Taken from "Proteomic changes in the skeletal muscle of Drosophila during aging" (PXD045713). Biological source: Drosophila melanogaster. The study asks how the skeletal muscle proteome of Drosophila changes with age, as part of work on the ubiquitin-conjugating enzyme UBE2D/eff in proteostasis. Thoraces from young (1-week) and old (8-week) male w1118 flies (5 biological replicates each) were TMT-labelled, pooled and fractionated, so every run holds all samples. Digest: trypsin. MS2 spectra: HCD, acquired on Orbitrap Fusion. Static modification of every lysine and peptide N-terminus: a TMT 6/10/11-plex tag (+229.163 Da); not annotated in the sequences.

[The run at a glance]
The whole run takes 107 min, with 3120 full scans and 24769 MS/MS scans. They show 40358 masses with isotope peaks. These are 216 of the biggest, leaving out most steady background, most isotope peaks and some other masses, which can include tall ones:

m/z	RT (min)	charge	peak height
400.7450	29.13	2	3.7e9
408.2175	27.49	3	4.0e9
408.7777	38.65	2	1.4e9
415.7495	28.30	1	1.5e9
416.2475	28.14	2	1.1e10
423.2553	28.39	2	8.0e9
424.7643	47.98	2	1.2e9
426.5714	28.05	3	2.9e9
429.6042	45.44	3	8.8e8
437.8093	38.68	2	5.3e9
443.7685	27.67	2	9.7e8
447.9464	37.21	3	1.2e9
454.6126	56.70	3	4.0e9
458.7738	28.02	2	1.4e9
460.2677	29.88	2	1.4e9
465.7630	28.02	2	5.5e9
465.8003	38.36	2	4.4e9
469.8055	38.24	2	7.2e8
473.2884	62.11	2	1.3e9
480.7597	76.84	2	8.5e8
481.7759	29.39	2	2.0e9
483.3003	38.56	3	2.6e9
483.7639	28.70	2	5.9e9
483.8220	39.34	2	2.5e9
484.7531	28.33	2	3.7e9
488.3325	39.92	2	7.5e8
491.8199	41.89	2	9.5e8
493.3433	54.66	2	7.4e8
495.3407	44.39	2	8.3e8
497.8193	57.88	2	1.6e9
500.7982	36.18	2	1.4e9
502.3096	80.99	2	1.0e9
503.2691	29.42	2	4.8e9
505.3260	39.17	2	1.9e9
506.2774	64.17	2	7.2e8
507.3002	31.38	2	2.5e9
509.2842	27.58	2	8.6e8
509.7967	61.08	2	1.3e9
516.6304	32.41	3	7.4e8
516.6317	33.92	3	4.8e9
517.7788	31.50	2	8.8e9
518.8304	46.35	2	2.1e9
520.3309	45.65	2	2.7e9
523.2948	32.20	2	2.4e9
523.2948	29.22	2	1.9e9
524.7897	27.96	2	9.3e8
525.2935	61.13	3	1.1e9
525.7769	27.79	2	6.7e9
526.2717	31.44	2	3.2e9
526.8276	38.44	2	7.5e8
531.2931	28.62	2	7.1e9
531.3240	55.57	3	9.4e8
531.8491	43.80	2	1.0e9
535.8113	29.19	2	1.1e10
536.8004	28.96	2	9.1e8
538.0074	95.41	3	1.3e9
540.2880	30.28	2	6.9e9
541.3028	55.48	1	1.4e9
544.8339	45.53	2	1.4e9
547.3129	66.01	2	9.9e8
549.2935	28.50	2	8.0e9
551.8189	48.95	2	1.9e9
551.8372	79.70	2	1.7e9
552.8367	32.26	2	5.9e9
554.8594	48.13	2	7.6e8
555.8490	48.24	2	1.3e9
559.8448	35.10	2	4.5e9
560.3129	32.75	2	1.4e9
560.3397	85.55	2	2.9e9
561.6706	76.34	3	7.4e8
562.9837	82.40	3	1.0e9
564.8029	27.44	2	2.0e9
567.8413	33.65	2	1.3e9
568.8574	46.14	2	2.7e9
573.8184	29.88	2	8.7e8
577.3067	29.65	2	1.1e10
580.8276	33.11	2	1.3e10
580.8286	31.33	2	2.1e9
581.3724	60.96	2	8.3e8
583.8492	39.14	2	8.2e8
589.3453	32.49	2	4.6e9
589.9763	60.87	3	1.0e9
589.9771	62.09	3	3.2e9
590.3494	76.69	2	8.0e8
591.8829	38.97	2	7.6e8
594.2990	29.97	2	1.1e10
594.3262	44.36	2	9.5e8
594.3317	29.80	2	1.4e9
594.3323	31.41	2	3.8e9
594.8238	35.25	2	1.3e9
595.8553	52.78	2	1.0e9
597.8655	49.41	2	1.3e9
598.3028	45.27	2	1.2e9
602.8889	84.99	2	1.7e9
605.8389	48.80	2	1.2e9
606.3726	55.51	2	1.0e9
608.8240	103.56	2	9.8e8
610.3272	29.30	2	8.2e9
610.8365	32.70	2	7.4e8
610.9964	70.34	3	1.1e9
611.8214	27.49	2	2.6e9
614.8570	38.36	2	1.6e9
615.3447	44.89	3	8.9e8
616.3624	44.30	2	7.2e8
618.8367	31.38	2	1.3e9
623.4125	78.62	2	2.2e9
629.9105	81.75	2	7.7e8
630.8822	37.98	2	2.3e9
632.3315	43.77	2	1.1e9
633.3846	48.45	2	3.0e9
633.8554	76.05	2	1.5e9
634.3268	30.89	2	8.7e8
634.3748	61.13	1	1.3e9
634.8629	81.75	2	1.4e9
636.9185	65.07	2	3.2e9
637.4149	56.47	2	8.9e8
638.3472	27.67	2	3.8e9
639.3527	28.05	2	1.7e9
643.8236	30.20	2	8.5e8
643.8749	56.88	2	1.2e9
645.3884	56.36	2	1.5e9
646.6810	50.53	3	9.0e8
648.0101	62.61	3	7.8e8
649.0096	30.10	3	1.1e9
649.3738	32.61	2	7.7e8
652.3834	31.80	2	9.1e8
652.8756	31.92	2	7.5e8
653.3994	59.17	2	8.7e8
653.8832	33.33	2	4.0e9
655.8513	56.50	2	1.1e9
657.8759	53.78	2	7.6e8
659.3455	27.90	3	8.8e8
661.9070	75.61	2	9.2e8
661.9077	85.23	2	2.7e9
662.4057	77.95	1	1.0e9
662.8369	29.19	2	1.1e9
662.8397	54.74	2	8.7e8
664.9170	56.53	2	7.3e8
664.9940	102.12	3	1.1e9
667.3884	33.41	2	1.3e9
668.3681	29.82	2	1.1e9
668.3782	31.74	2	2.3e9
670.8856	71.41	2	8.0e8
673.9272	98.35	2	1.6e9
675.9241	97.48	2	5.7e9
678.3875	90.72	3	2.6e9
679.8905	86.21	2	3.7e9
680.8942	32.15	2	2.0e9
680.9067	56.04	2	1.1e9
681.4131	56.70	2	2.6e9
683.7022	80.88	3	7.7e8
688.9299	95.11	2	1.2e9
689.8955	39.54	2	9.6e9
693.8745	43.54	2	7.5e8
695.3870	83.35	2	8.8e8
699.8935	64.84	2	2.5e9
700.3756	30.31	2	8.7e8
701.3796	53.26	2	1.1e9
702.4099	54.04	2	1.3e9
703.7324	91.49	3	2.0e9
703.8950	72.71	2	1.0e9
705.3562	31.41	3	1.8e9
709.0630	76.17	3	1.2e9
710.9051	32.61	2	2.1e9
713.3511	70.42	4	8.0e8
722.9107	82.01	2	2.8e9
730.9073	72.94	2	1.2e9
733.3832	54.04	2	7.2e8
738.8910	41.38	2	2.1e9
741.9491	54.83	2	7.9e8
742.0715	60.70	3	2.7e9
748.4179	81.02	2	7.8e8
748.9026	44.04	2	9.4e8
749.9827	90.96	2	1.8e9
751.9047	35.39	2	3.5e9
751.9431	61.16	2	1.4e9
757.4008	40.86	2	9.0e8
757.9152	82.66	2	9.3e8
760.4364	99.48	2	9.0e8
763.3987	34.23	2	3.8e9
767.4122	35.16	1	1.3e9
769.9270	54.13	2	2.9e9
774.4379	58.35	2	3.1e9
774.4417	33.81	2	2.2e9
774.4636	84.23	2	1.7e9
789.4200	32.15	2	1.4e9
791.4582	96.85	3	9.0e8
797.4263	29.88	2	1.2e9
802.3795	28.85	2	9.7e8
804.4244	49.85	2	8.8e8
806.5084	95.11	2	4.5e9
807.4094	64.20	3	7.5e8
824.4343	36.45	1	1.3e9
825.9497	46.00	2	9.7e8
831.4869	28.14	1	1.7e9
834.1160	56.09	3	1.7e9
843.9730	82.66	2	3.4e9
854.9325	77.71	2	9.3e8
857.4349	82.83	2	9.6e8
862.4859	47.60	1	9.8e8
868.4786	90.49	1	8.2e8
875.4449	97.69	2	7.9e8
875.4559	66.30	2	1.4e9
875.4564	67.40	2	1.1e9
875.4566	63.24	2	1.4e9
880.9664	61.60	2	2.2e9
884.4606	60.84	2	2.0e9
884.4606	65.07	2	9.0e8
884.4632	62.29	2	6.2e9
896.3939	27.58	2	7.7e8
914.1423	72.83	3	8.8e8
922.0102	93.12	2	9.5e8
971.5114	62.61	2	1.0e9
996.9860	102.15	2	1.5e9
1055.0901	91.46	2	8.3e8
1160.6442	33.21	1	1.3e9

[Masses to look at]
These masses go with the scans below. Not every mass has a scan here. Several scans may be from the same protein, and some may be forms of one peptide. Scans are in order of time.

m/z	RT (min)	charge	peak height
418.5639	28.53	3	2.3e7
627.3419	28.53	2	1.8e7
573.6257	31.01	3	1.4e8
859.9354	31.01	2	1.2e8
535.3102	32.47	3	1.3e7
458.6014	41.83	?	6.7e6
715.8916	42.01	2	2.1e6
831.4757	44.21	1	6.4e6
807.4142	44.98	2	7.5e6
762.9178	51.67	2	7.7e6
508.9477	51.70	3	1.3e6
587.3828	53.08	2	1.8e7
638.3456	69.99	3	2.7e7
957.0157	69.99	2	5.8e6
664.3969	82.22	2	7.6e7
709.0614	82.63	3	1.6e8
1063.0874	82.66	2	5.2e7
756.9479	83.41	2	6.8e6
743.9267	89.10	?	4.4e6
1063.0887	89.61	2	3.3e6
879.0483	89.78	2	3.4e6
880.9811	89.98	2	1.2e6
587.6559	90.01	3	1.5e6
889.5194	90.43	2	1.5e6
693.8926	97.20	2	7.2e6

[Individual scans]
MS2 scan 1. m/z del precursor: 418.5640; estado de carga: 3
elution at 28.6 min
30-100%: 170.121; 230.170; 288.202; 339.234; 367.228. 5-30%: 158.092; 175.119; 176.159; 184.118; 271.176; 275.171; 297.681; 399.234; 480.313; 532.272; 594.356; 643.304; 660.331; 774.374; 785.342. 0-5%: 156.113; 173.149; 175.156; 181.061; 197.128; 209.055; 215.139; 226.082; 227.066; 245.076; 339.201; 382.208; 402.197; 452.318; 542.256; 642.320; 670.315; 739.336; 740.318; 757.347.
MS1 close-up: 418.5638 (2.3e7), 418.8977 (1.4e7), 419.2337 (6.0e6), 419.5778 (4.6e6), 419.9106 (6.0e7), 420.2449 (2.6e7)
Possible identities: {"HLNQDELR": "99%"}
Protein: Protein vav (Vav, Q9NHV9)
Assignments:
175.119,y1
288.202,y2
532.272,y4
660.331,y5
774.374,y6
367.228,b1
184.118,b1(2+)
480.313,b2
594.356,b3
297.681,b3(2+)
158.092,y1-NH3
271.176,y2-NH3
399.234,y3-H2O
642.320,y5-H2O
643.304,y5-NH3
757.347,y6-NH3
339.234,a1
452.318,a2
227.066,internal DE-H2O
245.076,internal DE
230.170,intact tag

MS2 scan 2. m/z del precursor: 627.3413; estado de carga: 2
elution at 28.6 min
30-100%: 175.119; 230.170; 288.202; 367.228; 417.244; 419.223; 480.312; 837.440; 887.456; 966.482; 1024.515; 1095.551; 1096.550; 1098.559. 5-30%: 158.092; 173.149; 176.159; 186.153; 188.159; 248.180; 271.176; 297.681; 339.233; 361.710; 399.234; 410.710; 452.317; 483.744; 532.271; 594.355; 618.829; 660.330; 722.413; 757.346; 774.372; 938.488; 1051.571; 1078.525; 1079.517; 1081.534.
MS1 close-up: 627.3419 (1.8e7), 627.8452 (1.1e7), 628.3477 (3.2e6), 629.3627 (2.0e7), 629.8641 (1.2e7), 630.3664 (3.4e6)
The same neutral mass as scan 1, in a different charge state and at about the same time. The peaks in common include scan 1's b1, b2, b3, y1, y2, y4, y5 and y6.
Possible identities: {"HLNQDELR": "99%"}
Protein: Protein vav (Vav, Q9NHV9)
Assignments:
175.119,y1
288.202,y2
417.244,y3
532.271,y4
660.330,y5
774.372,y6
887.456,y7
367.228,b1
480.312,b2
594.355,b3
722.413,b4
361.710,b4(2+)
837.440,b5
419.223,b5(2+)
966.482,b6
483.744,b6(2+)
158.092,y1-NH3
271.176,y2-NH3
399.234,y3-H2O
757.346,y6-NH3
410.710,b5-NH3(2+)
339.233,a1
452.317,a2
938.488,a6
618.829,parent-NH3(2+)
230.170,intact tag

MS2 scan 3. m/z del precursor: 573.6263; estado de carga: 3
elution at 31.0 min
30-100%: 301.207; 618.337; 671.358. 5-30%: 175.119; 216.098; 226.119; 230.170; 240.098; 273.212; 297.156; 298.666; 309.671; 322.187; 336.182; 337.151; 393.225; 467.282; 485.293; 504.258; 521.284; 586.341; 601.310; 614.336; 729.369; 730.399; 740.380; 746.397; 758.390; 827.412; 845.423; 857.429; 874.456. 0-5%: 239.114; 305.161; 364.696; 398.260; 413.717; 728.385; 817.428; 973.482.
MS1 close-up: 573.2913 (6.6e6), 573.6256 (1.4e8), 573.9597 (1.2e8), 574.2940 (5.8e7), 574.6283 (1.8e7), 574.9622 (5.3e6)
Possible identities: {"APSEGSSQQPQAFR": "99%"}
Protein: Zormin, isoform J (zormin, M9PBJ1)
Assignments:
175.119,y1
322.187,y2
393.225,y3
521.284,y4
618.337,y5
309.671,y5(2+)
746.397,y6
874.456,y7
301.207,b1
398.260,b2
485.293,b3
614.336,b4
671.358,b5
758.390,b6
845.423,b7
973.482,b8
305.161,y2-NH3
504.258,y4-NH3
601.310,y5-NH3
729.369,y6-NH3
857.429,y7-NH3
467.282,b3-H2O
740.380,b6-H2O
827.412,b7-H2O
273.212,a1
586.341,a4
730.399,a6
817.428,a7
216.098,internal SQ
226.119,internal QP
297.156,internal PQA
230.170,intact tag

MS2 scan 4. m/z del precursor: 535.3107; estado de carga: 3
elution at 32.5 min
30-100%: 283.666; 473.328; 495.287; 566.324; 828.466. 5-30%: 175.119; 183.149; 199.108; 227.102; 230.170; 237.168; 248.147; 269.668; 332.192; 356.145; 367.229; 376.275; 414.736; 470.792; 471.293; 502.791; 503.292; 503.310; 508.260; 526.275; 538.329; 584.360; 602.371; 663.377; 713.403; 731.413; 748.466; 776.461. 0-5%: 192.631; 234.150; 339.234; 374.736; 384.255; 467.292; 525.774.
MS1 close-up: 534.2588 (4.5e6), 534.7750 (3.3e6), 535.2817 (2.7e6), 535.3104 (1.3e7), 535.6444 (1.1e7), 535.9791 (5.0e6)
Possible identities: {"HQAPIPEEPK": "99%"}
Protein: Protein mini spindles (msps, Q9VEZ3)
Assignments:
376.275,y1
473.328,y2
237.168,y2(2+)
602.371,y3
731.413,y4
828.466,y5
414.736,y5(2+)
367.229,b1
495.287,b2
248.147,b2(2+)
566.324,b3
283.666,b3(2+)
663.377,b4
332.192,b4(2+)
776.461,b5
584.360,y3-H2O
713.403,y4-H2O
339.234,a1
467.292,a2
538.329,a3
748.466,a5
199.108,internal PE-CO
227.102,internal PE
356.145,internal PEE
230.170,intact tag

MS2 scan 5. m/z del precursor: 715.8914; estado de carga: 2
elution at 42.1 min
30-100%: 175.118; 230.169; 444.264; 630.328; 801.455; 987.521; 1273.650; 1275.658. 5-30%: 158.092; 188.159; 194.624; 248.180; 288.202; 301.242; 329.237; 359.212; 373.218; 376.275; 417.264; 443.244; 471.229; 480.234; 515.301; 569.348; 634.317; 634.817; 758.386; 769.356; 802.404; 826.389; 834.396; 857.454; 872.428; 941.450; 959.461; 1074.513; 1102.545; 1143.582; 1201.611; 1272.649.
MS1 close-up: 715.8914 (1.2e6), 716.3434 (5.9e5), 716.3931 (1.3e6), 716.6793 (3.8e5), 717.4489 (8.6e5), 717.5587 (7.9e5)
Possible identities: {"VDADQNSIAIR": "99%"}
Protein: FI02066p (Pk92B-RC, B9EQQ2)
Assignments:
175.118,y1
288.202,y2
801.455,y7
987.521,y9
1102.545,y10
329.237,b1
444.264,b2
515.301,b3
630.328,b4
758.386,b5
872.428,b6
959.461,b7
1143.582,b9
158.092,y1-NH3
941.450,b7-H2O
301.242,a1
230.169,intact tag

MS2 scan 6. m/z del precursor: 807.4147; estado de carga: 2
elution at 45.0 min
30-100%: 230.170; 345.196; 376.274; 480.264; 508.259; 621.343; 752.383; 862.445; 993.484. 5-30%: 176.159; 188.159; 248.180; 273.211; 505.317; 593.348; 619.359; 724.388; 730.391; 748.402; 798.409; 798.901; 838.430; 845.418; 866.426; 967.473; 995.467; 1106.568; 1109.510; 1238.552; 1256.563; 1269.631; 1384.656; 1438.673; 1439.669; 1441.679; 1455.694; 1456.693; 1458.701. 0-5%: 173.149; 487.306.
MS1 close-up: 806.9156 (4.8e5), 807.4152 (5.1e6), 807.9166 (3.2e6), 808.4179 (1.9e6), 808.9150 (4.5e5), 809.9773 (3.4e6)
Possible identities: {"DYIMNENEK": "99%"}
Protein: FI02066p (Pk92B-RC, B9EQQ2)
Assignments:
376.274,y1
505.317,y2
619.359,y3
748.402,y4
862.445,y5
993.484,y6
1106.568,y7
1269.631,y8
345.196,b1
508.259,b2
621.343,b3
752.383,b4
866.426,b5
995.467,b6
1109.510,b7
1238.552,b8
487.306,y2-H2O
730.391,y4-H2O
845.418,y5-NH3
480.264,a2
593.348,a3
724.388,a4
838.430,a5
967.473,a6
798.409,parent-H2O(2+)
798.901,parent-NH3(2+)
230.170,intact tag

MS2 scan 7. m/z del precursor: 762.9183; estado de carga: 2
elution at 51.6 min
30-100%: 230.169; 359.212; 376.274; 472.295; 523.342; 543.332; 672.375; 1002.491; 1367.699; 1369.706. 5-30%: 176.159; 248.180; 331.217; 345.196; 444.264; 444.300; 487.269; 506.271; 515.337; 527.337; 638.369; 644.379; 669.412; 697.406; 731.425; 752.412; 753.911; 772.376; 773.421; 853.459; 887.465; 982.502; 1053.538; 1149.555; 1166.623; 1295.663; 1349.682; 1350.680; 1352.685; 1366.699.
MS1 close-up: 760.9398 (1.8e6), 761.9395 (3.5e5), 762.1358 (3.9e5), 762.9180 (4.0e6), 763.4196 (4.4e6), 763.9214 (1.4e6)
Possible identities: {"ELAETNDFK": "99%"}
Protein: Oligopeptide transporter 1 (CG32780, X2JCG8)
Assignments:
376.274,y1
523.342,y2
638.369,y3
752.412,y4
853.459,y5
982.502,y6
1053.538,y7
1166.623,y8
359.212,b1
472.295,b2
543.332,b3
672.375,b4
773.421,b5
887.465,b6
1002.491,b7
1149.555,b8
331.217,a1
444.300,a2
515.337,a3
644.379,a4
753.911,parent-H2O(2+)
230.169,intact tag

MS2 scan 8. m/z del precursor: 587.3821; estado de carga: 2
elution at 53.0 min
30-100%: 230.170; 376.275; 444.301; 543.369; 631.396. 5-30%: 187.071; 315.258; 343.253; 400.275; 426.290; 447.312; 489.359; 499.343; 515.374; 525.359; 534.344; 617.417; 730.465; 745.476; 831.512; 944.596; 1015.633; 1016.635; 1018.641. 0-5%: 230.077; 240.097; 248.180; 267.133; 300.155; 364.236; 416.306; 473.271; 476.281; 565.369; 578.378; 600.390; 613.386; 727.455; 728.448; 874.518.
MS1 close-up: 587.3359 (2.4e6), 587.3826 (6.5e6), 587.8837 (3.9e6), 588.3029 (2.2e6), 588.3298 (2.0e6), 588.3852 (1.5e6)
Possible identities: {"ITVPSAK": "99%"}
Protein: DnaJ homolog l(2)tid, mitochondrial (l(2)tid, Q27237)
Assignments:
376.275,y1
447.312,y2
534.344,y3
631.396,y4
730.465,y5
831.512,y6
343.253,b1
444.301,b2
543.369,b3
727.455,b5
613.386,y4-H2O
426.290,b2-H2O
525.359,b3-H2O
315.258,a1
416.306,a2
515.374,a3
578.378,parent-H2O(2+)
230.170,intact tag

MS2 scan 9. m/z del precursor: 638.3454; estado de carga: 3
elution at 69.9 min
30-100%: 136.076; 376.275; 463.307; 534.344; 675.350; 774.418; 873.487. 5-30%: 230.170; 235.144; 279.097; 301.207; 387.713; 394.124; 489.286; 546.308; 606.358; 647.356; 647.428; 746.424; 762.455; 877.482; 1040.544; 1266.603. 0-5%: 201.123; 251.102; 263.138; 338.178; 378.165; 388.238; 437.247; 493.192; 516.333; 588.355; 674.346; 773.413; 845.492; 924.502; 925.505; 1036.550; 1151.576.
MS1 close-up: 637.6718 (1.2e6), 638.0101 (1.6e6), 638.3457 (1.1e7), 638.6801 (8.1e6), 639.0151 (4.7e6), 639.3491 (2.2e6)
Possible identities: {"ASTGEVVYDDLASK": "99%"}
Protein: Oligopeptide transporter 1 (CG32780, X2JCG8)
Assignments:
376.275,y1
463.307,y2
534.344,y3
647.428,y4
762.455,y5
877.482,y6
1040.544,y7
301.207,b1
388.238,b2
489.286,b3
546.308,b4
675.350,b5
774.418,b6
873.487,b7
1036.550,b8
1151.576,b9
1266.603,b10
516.333,y3-H2O
647.356,a5
746.424,a6
845.492,a7
235.144,internal VY-CO
251.102,internal YD-CO
263.138,internal VY
279.097,internal YD
378.165,internal VYD
394.124,internal YDD
493.192,internal VYDD
136.076,imm(Y)
230.170,intact tag

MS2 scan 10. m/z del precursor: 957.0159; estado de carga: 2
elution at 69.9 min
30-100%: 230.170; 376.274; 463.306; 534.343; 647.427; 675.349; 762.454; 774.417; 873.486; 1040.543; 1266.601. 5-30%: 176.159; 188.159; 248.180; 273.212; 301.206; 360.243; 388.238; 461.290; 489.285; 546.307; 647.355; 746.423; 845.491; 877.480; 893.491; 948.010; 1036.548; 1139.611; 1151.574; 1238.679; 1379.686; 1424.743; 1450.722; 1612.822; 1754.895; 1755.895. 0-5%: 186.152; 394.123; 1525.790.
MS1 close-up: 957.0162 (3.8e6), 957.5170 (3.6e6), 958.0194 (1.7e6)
The same neutral mass as scan 9, in a different charge state and at about the same time. The peaks in common include that scan's b10, y1, y2, y3, y4, y5, y6 and y7.
Possible identities: {"ASTGEVVYDDLASK": "99%"}
Protein: Oligopeptide transporter 1 (CG32780, X2JCG8)
Assignments:
376.274,y1
463.306,y2
534.343,y3
647.427,y4
762.454,y5
877.480,y6
1040.543,y7
1139.611,y8
1238.679,y9
1424.743,y11
1525.790,y12
1612.822,y13
301.206,b1
388.238,b2
489.285,b3
546.307,b4
675.349,b5
774.417,b6
873.486,b7
1036.548,b8
1151.574,b9
1266.601,b10
1379.686,b11
1450.722,b12
273.212,a1
360.243,a2
461.290,a3
647.355,a5
746.423,a6
845.491,a7
948.010,parent-H2O(2+)
394.123,internal YDD
230.170,intact tag

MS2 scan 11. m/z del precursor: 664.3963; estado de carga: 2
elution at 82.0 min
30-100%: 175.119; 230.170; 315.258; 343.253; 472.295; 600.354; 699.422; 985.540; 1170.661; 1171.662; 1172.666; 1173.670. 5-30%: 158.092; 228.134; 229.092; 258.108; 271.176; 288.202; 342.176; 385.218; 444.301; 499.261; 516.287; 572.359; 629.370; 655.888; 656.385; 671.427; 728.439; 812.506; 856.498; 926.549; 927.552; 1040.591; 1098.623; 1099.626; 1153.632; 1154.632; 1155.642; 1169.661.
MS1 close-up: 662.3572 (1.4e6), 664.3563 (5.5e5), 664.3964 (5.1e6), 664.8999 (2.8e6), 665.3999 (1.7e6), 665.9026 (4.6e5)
Possible identities: {"IEQVINNLR": "99%"}
Protein: Zormin, isoform J (zormin, M9PBJ1)
Assignments:
175.119,y1
288.202,y2
516.287,y4
629.370,y5
728.439,y6
856.498,y7
985.540,y8
343.253,b1
472.295,b2
600.354,b3
699.422,b4
812.506,b5
926.549,b6
1040.591,b7
158.092,y1-NH3
271.176,y2-NH3
385.218,y3-NH3
499.261,y4-NH3
315.258,a1
444.301,a2
572.359,a3
671.427,a4
655.888,parent-NH3(2+)
228.134,internal QV
229.092,internal NN
258.108,internal EQ
342.176,internal INN
230.170,intact tag
656.385,parent-NH3(2+) isotope
927.552,b6 isotope

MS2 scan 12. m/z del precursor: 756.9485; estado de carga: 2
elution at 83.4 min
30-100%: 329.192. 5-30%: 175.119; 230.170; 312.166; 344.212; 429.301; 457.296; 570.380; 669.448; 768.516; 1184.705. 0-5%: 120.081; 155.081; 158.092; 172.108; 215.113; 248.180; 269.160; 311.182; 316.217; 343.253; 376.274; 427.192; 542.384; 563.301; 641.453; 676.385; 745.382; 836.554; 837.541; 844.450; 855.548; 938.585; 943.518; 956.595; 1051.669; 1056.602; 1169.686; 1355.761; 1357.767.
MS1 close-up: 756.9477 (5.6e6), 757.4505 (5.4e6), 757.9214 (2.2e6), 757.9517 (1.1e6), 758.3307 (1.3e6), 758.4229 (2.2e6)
Possible identities: {"NILVVSTIDPGR": "99%"}
Protein: Serine/threonine-protein phosphatase 4 regulatory subunit 2 (PPP4R2r, Q9W2U4)
Assignments:
175.119,y1
329.192,y3
745.382,y7
844.450,y8
943.518,y9
1056.602,y10
1169.686,y11
344.212,b1
457.296,b2
570.380,b3
669.448,b4
768.516,b5
855.548,b6
956.595,b7
1184.705,b9
158.092,y1-NH3
215.113,y2-NH3
311.182,y3-H2O
312.166,y3-NH3
427.192,y4-NH3
837.541,b6-H2O
938.585,b7-H2O
1051.669,b8-H2O
316.217,a1
429.301,a2
542.384,a3
641.453,a4
155.081,internal PG
230.170,intact tag

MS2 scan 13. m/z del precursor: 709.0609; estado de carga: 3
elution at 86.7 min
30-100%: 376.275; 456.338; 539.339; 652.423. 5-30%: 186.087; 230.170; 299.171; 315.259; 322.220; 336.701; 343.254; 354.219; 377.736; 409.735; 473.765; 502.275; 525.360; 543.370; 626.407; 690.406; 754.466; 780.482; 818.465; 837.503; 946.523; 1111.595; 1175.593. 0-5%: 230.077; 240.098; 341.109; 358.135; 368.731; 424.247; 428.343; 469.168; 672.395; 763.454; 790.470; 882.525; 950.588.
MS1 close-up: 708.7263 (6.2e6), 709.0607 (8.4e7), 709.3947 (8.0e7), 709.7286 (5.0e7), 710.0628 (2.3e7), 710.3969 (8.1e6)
Possible identities: {"IISM(ox)QQGGDLGQIYK": "99%"}
Protein: Arginine kinase 1 (Argk1, P48610)
Assignments:
376.275,y1
539.339,y2
652.423,y3
780.482,y4
837.503,y5
950.588,y6
343.254,b1
456.338,b2
543.370,b3
690.406,b4
818.465,b5
946.523,b6
1175.593,b9
763.454,y4-NH3
525.360,b3-H2O
626.407,b4-CH4SO
672.395,b4-H2O
754.466,b5-CH4SO
882.525,b6-CH4SO
1111.595,b9-CH4SO
315.259,a1
428.343,a2
790.470,a5
186.087,internal QG
230.077,internal GGD
299.171,internal LGQ
358.135,internal QGGD
230.170,intact tag

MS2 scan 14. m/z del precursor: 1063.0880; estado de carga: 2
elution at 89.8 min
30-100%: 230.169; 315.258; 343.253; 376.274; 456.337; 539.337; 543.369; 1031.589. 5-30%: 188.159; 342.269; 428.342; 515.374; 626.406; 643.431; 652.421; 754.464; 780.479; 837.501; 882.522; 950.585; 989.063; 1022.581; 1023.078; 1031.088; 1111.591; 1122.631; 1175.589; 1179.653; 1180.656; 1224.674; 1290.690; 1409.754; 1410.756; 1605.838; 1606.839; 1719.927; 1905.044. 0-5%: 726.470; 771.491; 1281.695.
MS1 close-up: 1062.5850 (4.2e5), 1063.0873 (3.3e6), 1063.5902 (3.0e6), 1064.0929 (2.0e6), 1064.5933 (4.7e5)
The same neutral mass as scan 13, at another charge, but 3 min later. Shared peaks include scan 13's b3, b9, y1, y2, y3, y4, y5 and y6.
Possible identities: {"IISM(ox)QQGGDLGQIYK": "99%"}
Protein: Arginine kinase 1 (Argk1, P48610)
Assignments:
376.274,y1
539.337,y2
652.421,y3
780.479,y4
837.501,y5
950.585,y6
1122.631,y8
1179.653,y9
343.253,b1
456.337,b2
543.369,b3
1175.589,b9
1290.690,y10-NH3
1605.838,y13-CH4SO
626.406,b4-CH4SO
754.464,b5-CH4SO
882.522,b6-CH4SO
1111.591,b9-CH4SO
1224.674,b10-CH4SO
1281.695,b11-CH4SO
1409.754,b12-CH4SO
315.258,a1
428.342,a2
515.374,a3
1031.088,parent-CH4SO(2+)
230.169,intact tag
1031.589,parent-CH4SO(2+) isotope
1180.656,y9 isotope
1410.756,b12-CH4SO isotope
1606.839,y13-CH4SO isotope

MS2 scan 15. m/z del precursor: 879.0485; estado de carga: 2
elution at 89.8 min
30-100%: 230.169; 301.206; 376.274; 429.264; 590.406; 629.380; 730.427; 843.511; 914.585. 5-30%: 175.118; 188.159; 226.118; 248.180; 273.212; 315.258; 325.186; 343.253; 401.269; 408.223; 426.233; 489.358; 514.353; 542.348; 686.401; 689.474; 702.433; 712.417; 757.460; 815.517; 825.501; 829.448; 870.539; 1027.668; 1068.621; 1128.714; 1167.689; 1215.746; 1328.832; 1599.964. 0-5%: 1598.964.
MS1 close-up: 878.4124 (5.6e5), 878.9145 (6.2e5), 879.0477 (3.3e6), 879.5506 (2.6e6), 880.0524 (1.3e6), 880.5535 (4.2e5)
Possible identities: {"AQISTLPQVTLK": "99%"}
Protein: Protein mini spindles (msps, Q9VEZ3)
Assignments:
376.274,y1
489.358,y2
590.406,y3
689.474,y4
914.585,y6
1027.668,y7
1128.714,y8
1215.746,y9
1328.832,y10
301.206,b1
429.264,b2
542.348,b3
629.380,b4
730.427,b5
843.511,b6
1068.621,b8
1167.689,b9
712.417,b5-H2O
825.501,b6-H2O
273.212,a1
401.269,a2
514.353,a3
702.433,a5
815.517,a6
870.539,parent-NH3(2+)
226.118,internal PQ
325.186,internal PQV
426.233,internal PQVT
230.169,intact tag

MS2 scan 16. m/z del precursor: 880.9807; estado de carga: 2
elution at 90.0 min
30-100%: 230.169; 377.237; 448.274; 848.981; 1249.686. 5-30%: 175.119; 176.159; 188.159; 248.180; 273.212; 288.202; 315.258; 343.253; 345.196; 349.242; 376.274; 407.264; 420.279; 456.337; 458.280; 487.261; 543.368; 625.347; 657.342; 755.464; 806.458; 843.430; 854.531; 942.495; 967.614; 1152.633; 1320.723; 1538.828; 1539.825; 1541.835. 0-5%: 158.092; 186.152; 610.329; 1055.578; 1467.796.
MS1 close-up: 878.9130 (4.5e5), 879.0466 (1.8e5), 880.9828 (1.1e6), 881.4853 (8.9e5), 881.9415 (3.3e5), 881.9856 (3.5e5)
Possible identities: {"FAPPLVINETQM(ox)R": "99%"}
Protein: Ornithine aminotransferase, mitochondrial (Oat, Q9VW26)
Assignments:
175.119,y1
657.342,y11(2+)
377.237,b1
448.274,b2
755.464,b5
854.531,b6
967.614,b7
158.092,y1-NH3
487.261,y4-CH4SO
843.430,y7-CH4SO
942.495,y8-CH4SO
1055.578,y9-CH4SO
1152.633,y10-CH4SO
1249.686,y11-CH4SO
625.347,y11-CH4SO(2+)
1320.723,y12-CH4SO
349.242,a1
420.279,a2
848.981,parent-CH4SO(2+)
407.264,internal PPLV
230.169,intact tag

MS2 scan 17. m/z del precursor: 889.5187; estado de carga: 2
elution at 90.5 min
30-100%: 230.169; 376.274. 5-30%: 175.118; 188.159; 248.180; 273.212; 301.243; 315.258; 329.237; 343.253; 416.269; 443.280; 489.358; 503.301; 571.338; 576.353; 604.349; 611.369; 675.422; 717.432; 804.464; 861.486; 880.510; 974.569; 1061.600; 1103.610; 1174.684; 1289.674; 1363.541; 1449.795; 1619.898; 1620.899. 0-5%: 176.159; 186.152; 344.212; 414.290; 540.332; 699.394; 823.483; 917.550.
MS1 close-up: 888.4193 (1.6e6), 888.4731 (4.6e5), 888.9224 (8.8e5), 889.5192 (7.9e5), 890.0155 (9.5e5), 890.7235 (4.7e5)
Possible identities: {"VSSTLSGLEGELK": "99%"}
Protein: Arginine kinase 1 (Argk1, P48610)
Assignments:
376.274,y1
489.358,y2
675.422,y4
917.550,y6
1061.600,y8
1174.684,y9
1449.795,y12
329.237,b1
416.269,b2
503.301,b3
604.349,b4
717.432,b5
804.464,b6
861.486,b7
974.569,b8
1103.610,b9
1289.674,b11
301.243,a1
576.353,a4
880.510,parent-H2O(2+)
230.169,intact tag

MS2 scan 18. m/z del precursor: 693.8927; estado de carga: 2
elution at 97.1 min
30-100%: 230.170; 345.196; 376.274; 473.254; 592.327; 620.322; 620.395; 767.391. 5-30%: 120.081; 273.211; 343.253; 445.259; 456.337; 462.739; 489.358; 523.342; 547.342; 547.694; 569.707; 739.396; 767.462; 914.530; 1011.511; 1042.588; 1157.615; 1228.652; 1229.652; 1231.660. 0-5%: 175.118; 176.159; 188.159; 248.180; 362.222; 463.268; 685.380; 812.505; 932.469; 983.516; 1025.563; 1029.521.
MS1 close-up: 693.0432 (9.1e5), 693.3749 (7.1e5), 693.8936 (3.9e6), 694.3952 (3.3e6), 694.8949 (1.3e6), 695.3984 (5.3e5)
Possible identities: {"DQFFPFK": "95%"}
Protein: RH09889p (CG3862, A9UND2)
Assignments:
376.274,y1
523.342,y2
620.395,y3
767.462,y4
914.530,y5
1042.588,y6
345.196,b1
473.254,b2
620.322,b3
767.391,b4
1011.511,b6
1025.563,y6-NH3
445.259,a2
592.327,a3
739.396,a4
983.516,a6
685.380,parent-NH3(2+)
120.081,imm(F)
230.170,intact tag

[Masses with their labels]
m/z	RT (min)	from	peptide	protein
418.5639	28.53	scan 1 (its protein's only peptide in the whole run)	HLNQDELR	Vav (rests on one peptide)
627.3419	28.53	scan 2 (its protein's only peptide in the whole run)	HLNQDELR	Vav (rests on one peptide)
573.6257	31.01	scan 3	APSEGSSQQPQAFR	zormin
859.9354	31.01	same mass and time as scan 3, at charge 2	APSEGSSQQPQAFR	zormin
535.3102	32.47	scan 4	HQAPIPEEPK	msps
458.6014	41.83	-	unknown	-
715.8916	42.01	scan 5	VDADQNSIAIR	Pk92B-RC
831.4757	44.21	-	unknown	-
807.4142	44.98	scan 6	DYIMNENEK	Pk92B-RC
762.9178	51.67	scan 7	ELAETNDFK	Oligopeptide transporter 1 (X2JCG8)
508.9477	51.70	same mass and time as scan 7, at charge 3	ELAETNDFK	Oligopeptide transporter 1 (X2JCG8)
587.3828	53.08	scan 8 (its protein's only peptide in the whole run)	ITVPSAK	l(2)tid (rests on one peptide)
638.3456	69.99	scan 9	ASTGEVVYDDLASK	Oligopeptide transporter 1 (X2JCG8)
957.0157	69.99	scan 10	ASTGEVVYDDLASK	Oligopeptide transporter 1 (X2JCG8)
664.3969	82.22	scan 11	IEQVINNLR	zormin
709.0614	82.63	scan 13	IISM(ox)QQGGDLGQIYK	Argk1
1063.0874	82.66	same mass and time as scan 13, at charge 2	IISM(ox)QQGGDLGQIYK	Argk1
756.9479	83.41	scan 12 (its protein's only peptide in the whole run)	NILVVSTIDPGR	PPP4R2r (rests on one peptide)
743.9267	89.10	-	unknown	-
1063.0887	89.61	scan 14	IISM(ox)QQGGDLGQIYK	Argk1
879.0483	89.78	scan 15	AQISTLPQVTLK	msps
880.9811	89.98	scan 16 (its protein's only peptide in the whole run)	FAPPLVINETQM(ox)R	Oat (rests on one peptide)
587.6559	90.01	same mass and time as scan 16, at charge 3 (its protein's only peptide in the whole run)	FAPPLVINETQM(ox)R	Oat (rests on one peptide)
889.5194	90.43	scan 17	VSSTLSGLEGELK	Argk1
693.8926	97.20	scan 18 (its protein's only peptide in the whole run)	DQFFPFK	RH09889p (A9UND2) (rests on one peptide)

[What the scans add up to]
- Scans 3 and 11: 2 peptides of Zormin, isoform J (zormin, M9PBJ1). These scans cover residues 834-842 and 3377-3390 of its 3664 residues.
- Scans 4 and 15: 2 peptides of Protein mini spindles (msps, Q9VEZ3). These scans cover residues 201-212 and 1093-1102 of its 2042 residues.
- Scans 5 and 6: 2 peptides of FI02066p (Pk92B-RC, B9EQQ2). These scans cover residues 983-993 and 1006-1014 of its 1367 residues.
- Scans 7, 9 and 10: 2 peptides of Oligopeptide transporter 1 (CG32780, X2JCG8). These scans cover residues 107-115 and 617-630 of its 815 residues.
- Scans 13, 14 and 17: 2 peptides of Arginine kinase 1 (Argk1, P48610). These scans cover residues 152-164 and 230-244 of its 356 residues.